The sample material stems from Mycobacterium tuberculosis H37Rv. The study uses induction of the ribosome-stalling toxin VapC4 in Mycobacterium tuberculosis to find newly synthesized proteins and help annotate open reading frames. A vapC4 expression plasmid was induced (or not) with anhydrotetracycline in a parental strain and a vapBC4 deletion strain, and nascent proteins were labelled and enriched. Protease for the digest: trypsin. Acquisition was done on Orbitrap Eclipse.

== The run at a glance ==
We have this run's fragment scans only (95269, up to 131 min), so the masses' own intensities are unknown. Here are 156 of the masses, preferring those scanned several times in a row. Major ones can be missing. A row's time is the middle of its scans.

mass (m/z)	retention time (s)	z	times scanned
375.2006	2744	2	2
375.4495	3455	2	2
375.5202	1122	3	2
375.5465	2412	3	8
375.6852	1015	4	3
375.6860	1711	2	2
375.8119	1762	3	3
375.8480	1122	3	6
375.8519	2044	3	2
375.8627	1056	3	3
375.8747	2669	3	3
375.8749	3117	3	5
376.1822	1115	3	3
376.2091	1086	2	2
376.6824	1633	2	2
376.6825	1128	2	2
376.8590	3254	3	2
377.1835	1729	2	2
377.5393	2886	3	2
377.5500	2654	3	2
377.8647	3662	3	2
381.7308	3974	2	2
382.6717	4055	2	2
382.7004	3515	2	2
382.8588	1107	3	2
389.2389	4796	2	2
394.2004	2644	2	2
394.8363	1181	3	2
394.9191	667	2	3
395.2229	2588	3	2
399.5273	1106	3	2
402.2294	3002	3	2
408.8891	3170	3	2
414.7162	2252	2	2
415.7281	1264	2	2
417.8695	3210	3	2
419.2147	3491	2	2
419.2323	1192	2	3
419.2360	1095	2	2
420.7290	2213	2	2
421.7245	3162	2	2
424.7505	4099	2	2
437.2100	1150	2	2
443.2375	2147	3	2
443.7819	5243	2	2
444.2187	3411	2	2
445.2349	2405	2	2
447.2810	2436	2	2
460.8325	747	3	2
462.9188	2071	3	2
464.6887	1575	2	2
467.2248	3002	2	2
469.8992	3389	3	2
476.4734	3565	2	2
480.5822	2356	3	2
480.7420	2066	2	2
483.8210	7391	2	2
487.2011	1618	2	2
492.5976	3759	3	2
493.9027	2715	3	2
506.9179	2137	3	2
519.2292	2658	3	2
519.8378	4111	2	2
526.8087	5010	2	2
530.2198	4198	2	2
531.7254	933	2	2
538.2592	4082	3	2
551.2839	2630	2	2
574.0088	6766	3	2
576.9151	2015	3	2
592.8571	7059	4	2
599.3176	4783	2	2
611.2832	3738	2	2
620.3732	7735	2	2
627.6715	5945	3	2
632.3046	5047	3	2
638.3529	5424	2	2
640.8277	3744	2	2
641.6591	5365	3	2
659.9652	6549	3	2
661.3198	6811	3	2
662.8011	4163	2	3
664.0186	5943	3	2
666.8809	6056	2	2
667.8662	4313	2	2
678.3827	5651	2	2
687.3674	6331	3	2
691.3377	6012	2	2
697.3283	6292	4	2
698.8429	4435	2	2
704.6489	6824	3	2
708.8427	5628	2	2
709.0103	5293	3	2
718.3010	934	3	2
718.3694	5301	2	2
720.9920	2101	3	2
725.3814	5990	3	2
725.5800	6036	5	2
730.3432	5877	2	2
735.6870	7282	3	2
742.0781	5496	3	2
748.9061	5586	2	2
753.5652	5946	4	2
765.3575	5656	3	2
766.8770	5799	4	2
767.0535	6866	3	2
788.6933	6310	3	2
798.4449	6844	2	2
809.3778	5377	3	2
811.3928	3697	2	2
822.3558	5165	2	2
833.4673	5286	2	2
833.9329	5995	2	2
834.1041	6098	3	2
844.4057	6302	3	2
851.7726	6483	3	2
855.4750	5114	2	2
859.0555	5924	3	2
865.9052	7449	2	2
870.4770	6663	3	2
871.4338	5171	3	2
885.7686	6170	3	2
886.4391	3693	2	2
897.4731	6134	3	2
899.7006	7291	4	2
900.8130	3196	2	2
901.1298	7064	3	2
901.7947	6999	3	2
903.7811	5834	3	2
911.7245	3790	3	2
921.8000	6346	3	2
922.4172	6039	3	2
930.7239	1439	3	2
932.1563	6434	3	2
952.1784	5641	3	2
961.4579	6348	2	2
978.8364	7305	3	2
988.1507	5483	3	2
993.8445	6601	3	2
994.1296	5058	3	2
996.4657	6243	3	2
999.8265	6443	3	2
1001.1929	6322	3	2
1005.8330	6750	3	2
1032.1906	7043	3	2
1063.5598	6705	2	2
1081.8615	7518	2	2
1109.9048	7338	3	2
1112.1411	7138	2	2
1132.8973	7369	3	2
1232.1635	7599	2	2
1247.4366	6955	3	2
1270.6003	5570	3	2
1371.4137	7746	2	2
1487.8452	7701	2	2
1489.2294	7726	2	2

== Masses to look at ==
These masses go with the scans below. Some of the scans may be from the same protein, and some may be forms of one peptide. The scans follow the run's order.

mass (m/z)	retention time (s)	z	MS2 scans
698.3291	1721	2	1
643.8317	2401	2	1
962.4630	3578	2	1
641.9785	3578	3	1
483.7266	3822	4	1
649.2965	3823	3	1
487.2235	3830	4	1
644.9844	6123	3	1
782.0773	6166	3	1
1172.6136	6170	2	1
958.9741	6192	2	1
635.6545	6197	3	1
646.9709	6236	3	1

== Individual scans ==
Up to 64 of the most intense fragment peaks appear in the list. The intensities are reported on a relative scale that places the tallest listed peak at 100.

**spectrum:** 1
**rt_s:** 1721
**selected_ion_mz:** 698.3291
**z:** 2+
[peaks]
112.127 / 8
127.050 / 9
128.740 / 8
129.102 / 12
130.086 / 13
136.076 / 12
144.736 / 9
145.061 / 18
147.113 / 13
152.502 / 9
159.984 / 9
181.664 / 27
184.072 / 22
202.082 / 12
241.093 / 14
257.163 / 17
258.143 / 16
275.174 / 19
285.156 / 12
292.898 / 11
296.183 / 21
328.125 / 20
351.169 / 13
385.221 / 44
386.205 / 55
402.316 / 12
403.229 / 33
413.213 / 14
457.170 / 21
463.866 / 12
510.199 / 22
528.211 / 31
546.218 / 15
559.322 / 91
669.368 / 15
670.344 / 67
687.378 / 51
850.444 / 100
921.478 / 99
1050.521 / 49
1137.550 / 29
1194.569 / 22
Possible identities:
1) GGSGSEAYQGVQQK, probability 99%
Protein: 6 kDa early secretory antigenic target (esxA, P9WNK7)
Interpreted peaks:
127.050 → GS-H2O internal
129.102 → y1-H2O
130.086 → y1-NH3
136.076 → immonium Y
145.061 → GS internal
147.113 → y1
184.072 → b3-H2O
202.082 → b3
241.093 → b4-H2O
257.163 → y2-H2O
258.143 → y2-NH3
275.174 → y2
285.156 → QGV internal
328.125 → b5-H2O
385.221 → y3-H2O
386.205 → y3-NH3
403.229 → y3
413.213 → QGVQ internal
457.170 → b6-H2O
528.211 → b7-H2O
546.218 → b7
559.322 → y5
670.344 → y6-NH3
687.378 → y6
850.444 → y7
921.478 → y8
1050.521 → y9
1137.550 → y10
1194.569 → y11

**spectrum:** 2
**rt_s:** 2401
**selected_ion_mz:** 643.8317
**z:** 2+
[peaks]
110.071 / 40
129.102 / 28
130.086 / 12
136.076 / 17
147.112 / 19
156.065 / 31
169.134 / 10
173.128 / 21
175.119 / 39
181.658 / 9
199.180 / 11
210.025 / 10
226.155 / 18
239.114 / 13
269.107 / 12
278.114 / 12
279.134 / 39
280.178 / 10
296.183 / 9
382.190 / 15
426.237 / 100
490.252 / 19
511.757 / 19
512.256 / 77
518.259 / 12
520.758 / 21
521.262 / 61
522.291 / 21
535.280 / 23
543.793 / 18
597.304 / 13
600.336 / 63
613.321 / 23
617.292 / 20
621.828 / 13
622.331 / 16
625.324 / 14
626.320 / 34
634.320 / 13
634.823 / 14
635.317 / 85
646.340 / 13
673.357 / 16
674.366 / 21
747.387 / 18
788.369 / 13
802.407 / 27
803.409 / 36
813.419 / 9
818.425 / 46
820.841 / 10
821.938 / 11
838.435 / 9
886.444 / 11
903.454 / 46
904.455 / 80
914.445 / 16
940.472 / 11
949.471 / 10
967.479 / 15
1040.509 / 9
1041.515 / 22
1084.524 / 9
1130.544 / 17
Possible identities:
1) RYEQIASTYR, probability 90%
Protein: Uncharacterized protein (Rv2342, P95238)
Interpreted peaks:
136.076 → immonium Y
175.119 → y1
597.304 → y5
634.823 → prec-H2O++
635.317 → prec-NH3++
838.435 → y7
949.471 → b8
967.479 → y8
1130.544 → y9
Likely co-fragmented peptide: LMHTEGEIAGAR/2 at m/z 642.82, with b3 382.190, y7 673.357, y8 802.407, y9 903.454, y10 1040.509

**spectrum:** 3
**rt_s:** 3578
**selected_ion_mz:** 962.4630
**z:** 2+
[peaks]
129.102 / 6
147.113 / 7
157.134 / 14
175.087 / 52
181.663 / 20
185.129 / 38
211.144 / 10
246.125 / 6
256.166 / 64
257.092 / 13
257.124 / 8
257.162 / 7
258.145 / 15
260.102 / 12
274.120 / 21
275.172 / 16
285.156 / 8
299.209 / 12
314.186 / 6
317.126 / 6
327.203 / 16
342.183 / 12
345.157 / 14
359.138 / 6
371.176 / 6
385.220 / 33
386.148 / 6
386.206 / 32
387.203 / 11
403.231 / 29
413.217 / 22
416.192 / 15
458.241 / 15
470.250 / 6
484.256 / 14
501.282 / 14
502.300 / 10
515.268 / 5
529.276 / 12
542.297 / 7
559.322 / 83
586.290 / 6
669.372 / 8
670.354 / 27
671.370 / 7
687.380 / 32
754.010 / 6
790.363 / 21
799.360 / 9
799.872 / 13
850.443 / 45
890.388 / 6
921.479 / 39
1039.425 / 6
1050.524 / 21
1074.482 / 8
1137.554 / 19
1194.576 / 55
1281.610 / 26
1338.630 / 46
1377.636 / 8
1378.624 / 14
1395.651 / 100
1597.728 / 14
Compared with scan 1, this peptide measures about 528.27 Da heavier. The peaks in common include scan 1's y3, y5, y6, y7, y8, y9, y10 and y11. Shifted by that mass: scan 1's b7 to 1074.482 (b12 here).
Possible identities:
1) LAAAW[+15.9949]GGSGSEAYQGVQQK, probability 90%
Protein: 6 kDa early secretory antigenic target (esxA, P9WNK7)
Interpreted peaks:
129.102 → y1-H2O
147.113 → y1
157.134 → a2
185.129 → b2
246.125 → AW[+15.9949]-CO internal
256.166 → b3
257.124 → QQ internal
257.162 → y2-H2O
258.145 → y2-NH3
260.102 → W[+15.9949]G internal
274.120 → AW[+15.9949] internal
275.172 → y2
285.156 → QGV internal
299.209 → a4
317.126 → W[+15.9949]GG internal
327.203 → b4
345.157 → AAW[+15.9949] internal
385.220 → y3-H2O
386.206 → y3-NH3
403.231 → y3
413.217 → QGVQ internal
416.192 → AAAW[+15.9949] internal
501.282 → a5
502.300 → y4
529.276 → b5
542.297 → y5-NH3
559.322 → y5
670.354 → y6-NH3
687.380 → y6
790.363 → y15-H2O++
799.360 → y15++
850.443 → y7
921.479 → y8
1050.524 → y9
1074.482 → b12
1137.554 → y10
1194.576 → y11
1281.610 → y12
1338.630 → y13
1377.636 → y14-H2O
1378.624 → y14-NH3
1395.651 → y14
1597.728 → y15

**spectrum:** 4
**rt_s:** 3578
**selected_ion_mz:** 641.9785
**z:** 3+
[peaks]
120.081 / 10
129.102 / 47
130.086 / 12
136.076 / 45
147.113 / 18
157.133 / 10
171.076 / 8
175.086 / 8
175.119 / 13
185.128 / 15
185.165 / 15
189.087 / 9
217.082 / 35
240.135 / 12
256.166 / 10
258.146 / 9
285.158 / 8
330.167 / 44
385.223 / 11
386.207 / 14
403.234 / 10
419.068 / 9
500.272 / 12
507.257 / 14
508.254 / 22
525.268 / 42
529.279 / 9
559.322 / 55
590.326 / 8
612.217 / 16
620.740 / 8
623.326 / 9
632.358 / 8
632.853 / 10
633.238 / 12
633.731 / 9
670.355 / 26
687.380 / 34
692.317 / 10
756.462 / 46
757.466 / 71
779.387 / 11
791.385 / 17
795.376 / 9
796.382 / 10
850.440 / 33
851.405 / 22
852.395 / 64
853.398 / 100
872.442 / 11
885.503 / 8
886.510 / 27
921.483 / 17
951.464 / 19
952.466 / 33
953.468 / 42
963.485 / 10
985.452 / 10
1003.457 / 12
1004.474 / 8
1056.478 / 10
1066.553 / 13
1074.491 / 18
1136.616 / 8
Same neutral mass as scan 3, in a different charge state and at about the same time. Shared peaks include scan 3's b5, b12, y1, y3, y5, y6, y7 and y8.
Possible identities:
1) LAAAW[+15.9949]GGSGSEAYQGVQQK, probability 70%
2) something else, probability 30%
Protein: 6 kDa early secretory antigenic target (esxA, P9WNK7), if the peptide is right
Interpreted peaks:
129.102 → y1-H2O
130.086 → y1-NH3
136.076 → immonium Y
147.113 → y1
157.133 → a2
185.128 → b2
256.166 → b3
258.146 → y2-NH3
285.158 → QGV internal
385.223 → y3-H2O
386.207 → y3-NH3
403.234 → y3
529.279 → b5
559.322 → y5
670.355 → y6-NH3
687.380 → y6
850.440 → y7
921.483 → y8
985.452 → b11-H2O
1003.457 → b11
1056.478 → b12-H2O
1074.491 → b12

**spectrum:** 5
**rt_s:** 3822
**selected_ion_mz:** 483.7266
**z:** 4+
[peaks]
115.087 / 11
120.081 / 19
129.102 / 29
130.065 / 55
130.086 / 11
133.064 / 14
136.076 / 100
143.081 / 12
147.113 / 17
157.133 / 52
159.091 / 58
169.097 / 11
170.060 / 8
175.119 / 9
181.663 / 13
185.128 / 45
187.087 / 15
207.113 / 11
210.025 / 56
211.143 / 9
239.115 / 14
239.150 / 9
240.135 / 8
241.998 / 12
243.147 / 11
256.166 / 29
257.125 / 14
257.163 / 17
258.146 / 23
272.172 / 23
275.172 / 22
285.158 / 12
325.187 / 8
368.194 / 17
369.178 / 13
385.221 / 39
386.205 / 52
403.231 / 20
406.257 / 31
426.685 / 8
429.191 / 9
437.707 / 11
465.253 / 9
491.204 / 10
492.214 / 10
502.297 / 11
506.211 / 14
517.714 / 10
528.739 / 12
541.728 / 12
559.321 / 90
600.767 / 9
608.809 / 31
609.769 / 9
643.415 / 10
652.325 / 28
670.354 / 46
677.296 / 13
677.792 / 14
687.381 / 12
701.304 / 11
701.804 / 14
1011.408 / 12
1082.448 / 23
Against scan 3, this peptide measures about 7.97 Da heavier. Shared peaks include that scan's b2, b3, y1, y2, y3, y4, y5 and y6. Shifted by that mass: scan 3's b12 to 1082.448.
Possible identities:
1) LAAAWGGSGSEAYQGVQQK plus an aluminium ion in place of three protons (+23.958 Da), site not determined, probability 90%
Protein: 6 kDa early secretory antigenic target (esxA, P9WNK7)
Interpreted peaks:
115.087 → AA-CO internal
129.102 → y1-H2O
130.086 → y1-NH3
136.076 → immonium Y
143.081 → AA internal
147.113 → y1
157.133 → a2
159.091 → immonium W
185.128 → b2
256.166 → b3
257.125 → QQ internal
257.163 → y2-H2O
258.146 → y2-NH3
275.172 → y2
285.158 → QGV internal
385.221 → y3-H2O
386.205 → y3-NH3
403.231 → y3
502.297 → y4
528.739 → y9-H2O++
559.321 → y5
600.767 → y11-H2O++
609.769 → y11++
670.354 → y6-NH3
687.381 → y6
701.304 → y14-H2O++
701.804 → y14-H2O++ isotope
1011.408 → b11
1082.448 → b12

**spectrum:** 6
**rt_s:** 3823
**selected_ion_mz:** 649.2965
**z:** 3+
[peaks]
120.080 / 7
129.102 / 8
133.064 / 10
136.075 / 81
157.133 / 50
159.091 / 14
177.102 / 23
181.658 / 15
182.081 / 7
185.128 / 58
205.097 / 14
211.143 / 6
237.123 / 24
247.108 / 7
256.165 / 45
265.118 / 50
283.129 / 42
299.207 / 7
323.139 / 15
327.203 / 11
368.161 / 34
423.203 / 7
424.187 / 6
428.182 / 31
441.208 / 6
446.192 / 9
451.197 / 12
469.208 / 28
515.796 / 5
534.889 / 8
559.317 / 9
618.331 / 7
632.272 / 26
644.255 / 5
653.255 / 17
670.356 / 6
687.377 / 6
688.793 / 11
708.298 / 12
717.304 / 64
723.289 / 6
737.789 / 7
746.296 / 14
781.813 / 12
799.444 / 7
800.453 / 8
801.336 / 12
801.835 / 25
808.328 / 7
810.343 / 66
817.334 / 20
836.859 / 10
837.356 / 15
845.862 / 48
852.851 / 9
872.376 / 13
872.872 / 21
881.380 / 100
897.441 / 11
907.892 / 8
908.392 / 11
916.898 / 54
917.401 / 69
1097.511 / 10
Possible identities:
1) LAAAWGGSGSEAYQGVQQK with a calcium ion in place of two protons (+37.947 Da) (unlocalised), probability 40%
2) something else, probability 60%
Protein: 6 kDa early secretory antigenic target (esxA, P9WNK7), if the peptide is right
Interpreted peaks:
129.102 → y1-H2O
136.075 → immonium Y
157.133 → a2
159.091 → immonium W
185.128 → b2
256.165 → b3
299.207 → a4
327.203 → b4
559.317 → y5
670.356 → y6-NH3
687.377 → y6
688.793 → y13++
708.298 → y14-H2O++
717.304 → y14++
801.336 → y15-H2O++
801.835 → y15-NH3++
810.343 → y15++
836.859 → y16-H2O++
837.356 → y16-H2O++ isotope
845.862 → y16++
872.376 → y17-H2O++
872.872 → y17-NH3++
881.380 → y17++
907.892 → y18-H2O++
908.392 → y18-NH3++
916.898 → y18++
917.401 → y18++ isotope

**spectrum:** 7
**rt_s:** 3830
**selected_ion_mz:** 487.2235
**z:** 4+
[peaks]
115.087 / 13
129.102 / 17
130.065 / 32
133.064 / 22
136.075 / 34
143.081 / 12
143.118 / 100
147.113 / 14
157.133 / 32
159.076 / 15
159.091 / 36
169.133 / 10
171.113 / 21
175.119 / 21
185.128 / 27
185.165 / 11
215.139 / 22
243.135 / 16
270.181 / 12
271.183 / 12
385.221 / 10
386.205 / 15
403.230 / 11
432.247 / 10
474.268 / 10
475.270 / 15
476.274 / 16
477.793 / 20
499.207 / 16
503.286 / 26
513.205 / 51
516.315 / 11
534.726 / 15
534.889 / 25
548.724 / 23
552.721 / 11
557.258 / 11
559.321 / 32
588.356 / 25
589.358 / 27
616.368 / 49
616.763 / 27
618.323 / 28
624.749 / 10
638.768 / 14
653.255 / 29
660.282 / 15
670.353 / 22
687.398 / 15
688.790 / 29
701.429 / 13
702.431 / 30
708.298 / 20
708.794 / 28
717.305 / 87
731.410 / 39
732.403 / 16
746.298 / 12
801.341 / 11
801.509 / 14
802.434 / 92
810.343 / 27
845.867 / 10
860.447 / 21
Relative to scan 5, this peptide measures about 13.99 Da heavier. Recurring here: scan 5's b2, y1, y3 and y5. Shifted by that mass, divided by the ion's charge: that scan's y11++ to 616.763.
Possible identities:
1) LAAAWGGSGSEAYQGVQQK and a calcium ion in place of two protons (+37.947 Da), position not fixed by the fragments, probability 90%
Protein: 6 kDa early secretory antigenic target (esxA, P9WNK7)
Interpreted peaks:
129.102 → y1-H2O
136.075 → immonium Y
147.113 → y1
157.133 → a2
159.091 → immonium W
185.128 → b2
385.221 → y3-H2O
386.205 → y3-NH3
403.230 → y3
559.321 → y5
616.763 → y11++
660.282 → y12++
670.353 → y6-NH3
688.790 → y13++
708.298 → y14-H2O++
708.794 → y14-NH3++
717.305 → y14++
801.341 → y15-H2O++
810.343 → y15++
845.867 → y16++

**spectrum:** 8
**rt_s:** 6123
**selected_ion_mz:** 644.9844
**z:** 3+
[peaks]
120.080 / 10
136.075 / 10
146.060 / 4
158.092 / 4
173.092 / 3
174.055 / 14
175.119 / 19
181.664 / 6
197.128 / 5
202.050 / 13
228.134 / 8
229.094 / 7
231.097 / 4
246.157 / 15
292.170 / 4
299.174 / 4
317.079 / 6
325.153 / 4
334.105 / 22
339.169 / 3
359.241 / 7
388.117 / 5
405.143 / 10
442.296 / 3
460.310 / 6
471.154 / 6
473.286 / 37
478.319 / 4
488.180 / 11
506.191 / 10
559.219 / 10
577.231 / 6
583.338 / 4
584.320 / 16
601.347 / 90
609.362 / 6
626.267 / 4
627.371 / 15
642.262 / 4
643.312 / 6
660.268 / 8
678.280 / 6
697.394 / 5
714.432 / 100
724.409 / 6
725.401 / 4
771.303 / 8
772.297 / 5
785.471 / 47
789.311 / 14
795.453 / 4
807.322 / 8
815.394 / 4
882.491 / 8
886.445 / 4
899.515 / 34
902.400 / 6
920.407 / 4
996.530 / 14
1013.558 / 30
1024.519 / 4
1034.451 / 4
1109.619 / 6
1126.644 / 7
Possible identities:
1) W[+31.9898]DATATELNNALQNLAR, probability 90%
Protein: 6 kDa early secretory antigenic target (esxA, P9WNK7)
Interpreted peaks:
158.092 → y1-NH3
173.092 → AT internal
175.119 → y1
228.134 → LN internal
229.094 → NN internal
231.097 → TE internal
246.157 → y2
299.174 → NAL internal
334.105 → b2
359.241 → y3
405.143 → b3
473.286 → y4
488.180 → b4-H2O
506.191 → b4
559.219 → b5-H2O
577.231 → b5
584.320 → y5-NH3
601.347 → y5
660.268 → b6-H2O
678.280 → b6
714.432 → y6
785.471 → y7
789.311 → b7-H2O
807.322 → b7
882.491 → y8-NH3
899.515 → y8
902.400 → b8-H2O
920.407 → b8
996.530 → y9-NH3
1013.558 → y9
1034.451 → b9
1109.619 → y10-NH3
1126.644 → y10

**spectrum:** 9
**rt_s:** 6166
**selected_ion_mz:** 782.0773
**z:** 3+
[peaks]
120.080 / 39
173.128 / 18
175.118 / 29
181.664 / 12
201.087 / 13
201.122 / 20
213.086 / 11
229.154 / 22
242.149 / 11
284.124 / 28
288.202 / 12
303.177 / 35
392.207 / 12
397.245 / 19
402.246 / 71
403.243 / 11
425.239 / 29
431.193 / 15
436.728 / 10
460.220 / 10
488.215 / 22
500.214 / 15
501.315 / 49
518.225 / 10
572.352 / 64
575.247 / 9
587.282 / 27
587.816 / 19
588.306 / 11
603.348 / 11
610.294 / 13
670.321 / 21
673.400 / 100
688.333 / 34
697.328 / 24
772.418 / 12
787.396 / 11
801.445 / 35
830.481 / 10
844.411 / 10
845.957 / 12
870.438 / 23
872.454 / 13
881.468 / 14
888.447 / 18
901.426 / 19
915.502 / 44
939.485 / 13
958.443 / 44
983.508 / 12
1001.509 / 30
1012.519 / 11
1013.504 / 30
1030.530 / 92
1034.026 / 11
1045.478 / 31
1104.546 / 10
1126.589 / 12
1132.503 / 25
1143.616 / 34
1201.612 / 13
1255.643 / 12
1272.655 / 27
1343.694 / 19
Possible identities:
1) ISPDAGFVTLAEIDNQTAVVQR, probability 99%
Protein: Uncharacterized protein (Rv2342, P95238)
Interpreted peaks:
120.080 → immonium F
173.128 → a2
175.118 → y1
201.087 → AE internal
201.122 → b2
213.086 → PD internal
284.124 → PDA internal
303.177 → y2
402.246 → y3
488.215 → PDAGF internal
501.315 → y4
572.352 → y5
587.282 → PDAGFV internal
670.321 → b7-H2O
673.400 → y6
688.333 → b7
787.396 → b8
870.438 → b9-H2O
888.447 → b9
915.502 → y8
1012.519 → y9-H2O
1013.504 → y9-NH3
1030.530 → y9
1126.589 → y10-NH3
1143.616 → y10
1201.612 → b12
1272.655 → y11
1343.694 → y12

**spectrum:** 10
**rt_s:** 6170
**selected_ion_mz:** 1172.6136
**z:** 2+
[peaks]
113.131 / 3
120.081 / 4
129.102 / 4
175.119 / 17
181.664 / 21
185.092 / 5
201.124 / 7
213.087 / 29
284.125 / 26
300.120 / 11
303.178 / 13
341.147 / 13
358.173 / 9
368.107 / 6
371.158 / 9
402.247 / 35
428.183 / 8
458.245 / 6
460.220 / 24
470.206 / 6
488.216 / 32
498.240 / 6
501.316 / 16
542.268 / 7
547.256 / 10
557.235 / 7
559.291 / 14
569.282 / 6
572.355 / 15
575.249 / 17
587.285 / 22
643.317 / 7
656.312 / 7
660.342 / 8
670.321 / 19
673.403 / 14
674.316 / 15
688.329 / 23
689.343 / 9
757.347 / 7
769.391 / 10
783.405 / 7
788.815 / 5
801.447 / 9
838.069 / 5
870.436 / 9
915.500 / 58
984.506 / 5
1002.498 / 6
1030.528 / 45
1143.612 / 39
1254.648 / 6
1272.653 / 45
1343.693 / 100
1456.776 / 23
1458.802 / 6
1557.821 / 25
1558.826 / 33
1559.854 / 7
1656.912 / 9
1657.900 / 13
Same neutral mass as scan 9, in a different charge state and at about the same time. Shared peaks include that scan's y4, y5, y6, y8, y9, y10, y11 and y12.
Possible identities:
1) ISPDAGFVTLAEIDNQTAVVQR, probability 99%
Protein: Uncharacterized protein (Rv2342, P95238)
Interpreted peaks:
120.081 → immonium F
175.119 → y1
185.092 → SP internal
201.124 → b2
213.087 → PD internal
284.125 → PDA internal
300.120 → SPD internal
303.178 → y2
341.147 → PDAG internal
371.158 → SPDA internal
402.247 → y3
488.216 → PDAGF internal
501.316 → y4
572.355 → y5
587.285 → PDAGFV internal
670.321 → b7-H2O
673.403 → y6
688.329 → b7
769.391 → b8-H2O
870.436 → b9-H2O
915.500 → y8
1030.528 → y9
1143.612 → y10
1254.648 → y11-H2O
1272.653 → y11
1343.693 → y12
1456.776 → y13
1557.821 → y14
1558.826 → y14 isotope
1656.912 → y15

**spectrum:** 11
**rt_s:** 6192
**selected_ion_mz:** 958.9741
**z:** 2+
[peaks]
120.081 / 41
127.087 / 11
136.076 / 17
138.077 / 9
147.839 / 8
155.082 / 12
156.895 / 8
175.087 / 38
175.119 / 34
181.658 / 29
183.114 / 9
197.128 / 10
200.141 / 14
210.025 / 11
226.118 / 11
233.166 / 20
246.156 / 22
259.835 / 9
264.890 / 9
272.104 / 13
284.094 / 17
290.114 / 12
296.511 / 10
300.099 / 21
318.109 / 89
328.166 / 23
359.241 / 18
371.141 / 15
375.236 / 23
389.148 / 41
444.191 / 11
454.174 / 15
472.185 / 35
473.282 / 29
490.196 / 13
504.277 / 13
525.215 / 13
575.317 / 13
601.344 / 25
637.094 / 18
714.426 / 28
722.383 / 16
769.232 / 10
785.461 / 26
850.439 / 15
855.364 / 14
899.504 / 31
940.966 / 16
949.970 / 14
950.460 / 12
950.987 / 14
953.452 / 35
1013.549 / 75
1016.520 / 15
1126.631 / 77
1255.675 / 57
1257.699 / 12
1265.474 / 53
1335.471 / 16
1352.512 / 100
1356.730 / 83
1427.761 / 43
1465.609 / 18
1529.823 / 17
Relative to scan 8, this peptide measures about 16.00 Da lighter. Shared peaks include that scan's y3, y4, y5, y6, y7, y8, y9 and y10. Shifted by that mass: that scan's b2 to 318.109, b3 to 389.148, b4 to 490.196.
Possible identities:
1) W[+15.9949]DATATELNNALQNLAR, probability 75%
2) something else, probability 25%
Protein: 6 kDa early secretory antigenic target (esxA, P9WNK7), if the peptide is right
Interpreted peaks:
175.087 → a1
175.119 → y1
246.156 → y2
290.114 → a2
300.099 → b2-H2O
318.109 → b2
359.241 → y3
371.141 → b3-H2O
389.148 → b3
472.185 → b4-H2O
473.282 → y4
490.196 → b4
601.344 → y5
714.426 → y6
785.461 → y7
899.504 → y8
949.970 → prec-H2O++
950.460 → prec-NH3++
1013.549 → y9
1126.631 → y10
1255.675 → y11
1356.730 → y12
1427.761 → y13

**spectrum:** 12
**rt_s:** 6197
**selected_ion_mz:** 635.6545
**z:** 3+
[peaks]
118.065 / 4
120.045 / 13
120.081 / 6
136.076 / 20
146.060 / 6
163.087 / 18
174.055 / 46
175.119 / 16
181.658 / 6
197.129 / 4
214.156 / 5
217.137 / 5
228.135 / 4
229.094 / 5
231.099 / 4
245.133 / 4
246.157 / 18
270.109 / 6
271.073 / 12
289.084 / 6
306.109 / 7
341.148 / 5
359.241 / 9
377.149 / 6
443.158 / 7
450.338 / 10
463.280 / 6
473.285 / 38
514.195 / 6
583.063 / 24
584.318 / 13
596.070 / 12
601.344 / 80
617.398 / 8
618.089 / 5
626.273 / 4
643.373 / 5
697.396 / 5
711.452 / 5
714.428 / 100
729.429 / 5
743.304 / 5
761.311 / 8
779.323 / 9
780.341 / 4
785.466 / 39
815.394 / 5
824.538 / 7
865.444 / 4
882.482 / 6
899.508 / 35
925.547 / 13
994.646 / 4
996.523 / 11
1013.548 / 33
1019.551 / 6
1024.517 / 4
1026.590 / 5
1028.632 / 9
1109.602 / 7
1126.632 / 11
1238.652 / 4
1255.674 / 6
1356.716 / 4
Compared with scan 8, the neutral mass is about 27.99 Da lighter. Shared peaks include that scan's y3, y4, y5, y6, y7, y8, y9 and y10. Shifted by that mass: that scan's b2 to 306.109, b3 to 377.149, b7 to 779.323.
Possible identities:
1) W[+3.9949]DATATELNNALQNLAR, probability 90%
Protein: 6 kDa early secretory antigenic target (esxA, P9WNK7)
Interpreted peaks:
163.087 → a1
175.119 → y1
228.135 → LN internal
229.094 → NN internal
231.099 → TE internal
246.157 → y2
306.109 → b2
359.241 → y3
377.149 → b3
473.285 → y4
584.318 → y5-NH3
601.344 → y5
697.396 → y6-NH3
714.428 → y6
761.311 → b7-H2O
779.323 → b7
785.466 → y7
882.482 → y8-NH3
899.508 → y8
996.523 → y9-NH3
1013.548 → y9
1109.602 → y10-NH3
1126.632 → y10
1238.652 → y11-NH3
1255.674 → y11
1356.716 → y12

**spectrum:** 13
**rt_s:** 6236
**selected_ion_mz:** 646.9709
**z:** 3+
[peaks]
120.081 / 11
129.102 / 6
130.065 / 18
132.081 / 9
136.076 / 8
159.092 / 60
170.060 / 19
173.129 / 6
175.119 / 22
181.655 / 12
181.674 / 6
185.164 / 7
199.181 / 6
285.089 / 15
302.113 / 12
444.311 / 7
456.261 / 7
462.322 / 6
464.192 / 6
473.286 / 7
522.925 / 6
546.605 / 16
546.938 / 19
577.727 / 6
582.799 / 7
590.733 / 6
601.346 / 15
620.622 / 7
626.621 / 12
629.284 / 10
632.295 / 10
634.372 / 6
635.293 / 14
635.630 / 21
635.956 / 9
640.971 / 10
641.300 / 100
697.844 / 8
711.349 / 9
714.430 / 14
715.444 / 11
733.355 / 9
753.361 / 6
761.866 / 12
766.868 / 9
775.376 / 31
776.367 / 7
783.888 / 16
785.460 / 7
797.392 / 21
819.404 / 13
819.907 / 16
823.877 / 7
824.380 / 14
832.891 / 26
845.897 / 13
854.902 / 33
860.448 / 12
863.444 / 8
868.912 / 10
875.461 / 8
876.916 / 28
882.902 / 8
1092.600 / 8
Relative to scan 8, this peptide measures about 5.96 Da heavier. Shared peaks include scan 8's y1, y4, y5, y6 and y7.
Possible identities:
1) WDATATELNNALQNLAR with a calcium ion in place of two protons (+37.947 Da); the site is not settled, probability 90%
Protein: 6 kDa early secretory antigenic target (esxA, P9WNK7)
Interpreted peaks:
159.092 → immonium W
175.119 → y1
302.113 → b2
456.261 → y4-NH3
473.286 → y4
522.925 → y14+++
546.605 → y15+++
546.938 → y15+++ isotope
601.346 → y5
640.971 → prec-H2O+++
641.300 → prec-NH3+++
697.844 → y12++
714.430 → y6
733.355 → y13++
775.376 → y14-NH3++
783.888 → y14++
785.460 → y7
819.404 → y15++
819.907 → y15++ isotope
876.916 → y16++

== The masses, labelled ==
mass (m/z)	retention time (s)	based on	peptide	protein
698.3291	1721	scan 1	GGSGSEAYQGVQQK	esxA
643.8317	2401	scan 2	RYEQIASTYR	Uncharacterized protein (P95238)
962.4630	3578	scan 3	LAAAW[+15.9949]GGSGSEAYQGVQQK	esxA
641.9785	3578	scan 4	LAAAW[+15.9949]GGSGSEAYQGVQQK (uncertain)	esxA, if the peptide is right
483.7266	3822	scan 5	LAAAWGGSGSEAYQGVQQK, carrying an aluminium ion in place of three protons (+23.958 Da) at an undetermined site	esxA
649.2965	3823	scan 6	LAAAWGGSGSEAYQGVQQK with a calcium ion in place of two protons (+37.947 Da) (unlocalised) (only a guess)	esxA, if the peptide is right
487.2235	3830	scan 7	LAAAWGGSGSEAYQGVQQK with a calcium ion in place of two protons (+37.947 Da) (unlocalised)	esxA
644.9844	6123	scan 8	W[+31.9898]DATATELNNALQNLAR	esxA
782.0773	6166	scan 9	ISPDAGFVTLAEIDNQTAVVQR	Uncharacterized protein (P95238)
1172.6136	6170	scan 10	ISPDAGFVTLAEIDNQTAVVQR	Uncharacterized protein (P95238)
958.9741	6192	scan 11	W[+15.9949]DATATELNNALQNLAR (uncertain)	esxA, if the peptide is right
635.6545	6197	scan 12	W[+3.9949]DATATELNNALQNLAR	esxA
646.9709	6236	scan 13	WDATATELNNALQNLAR with a calcium ion in place of two protons (+37.947 Da); the site is not settled	esxA

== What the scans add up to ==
- Scans 1, 3, 5, 7, 8, 12 and 13: 3 peptides of 6 kDa early secretory antigenic target (esxA, P9WNK7). These scans cover residues 39-74 of its 95 residues. Scans 4, 6 and 11 may belong here too.
- Scans 2, 9 and 10: 2 peptides of Uncharacterized protein (Rv2342, P95238). These scans cover residues 22-31 and 54-75 of its 85 residues.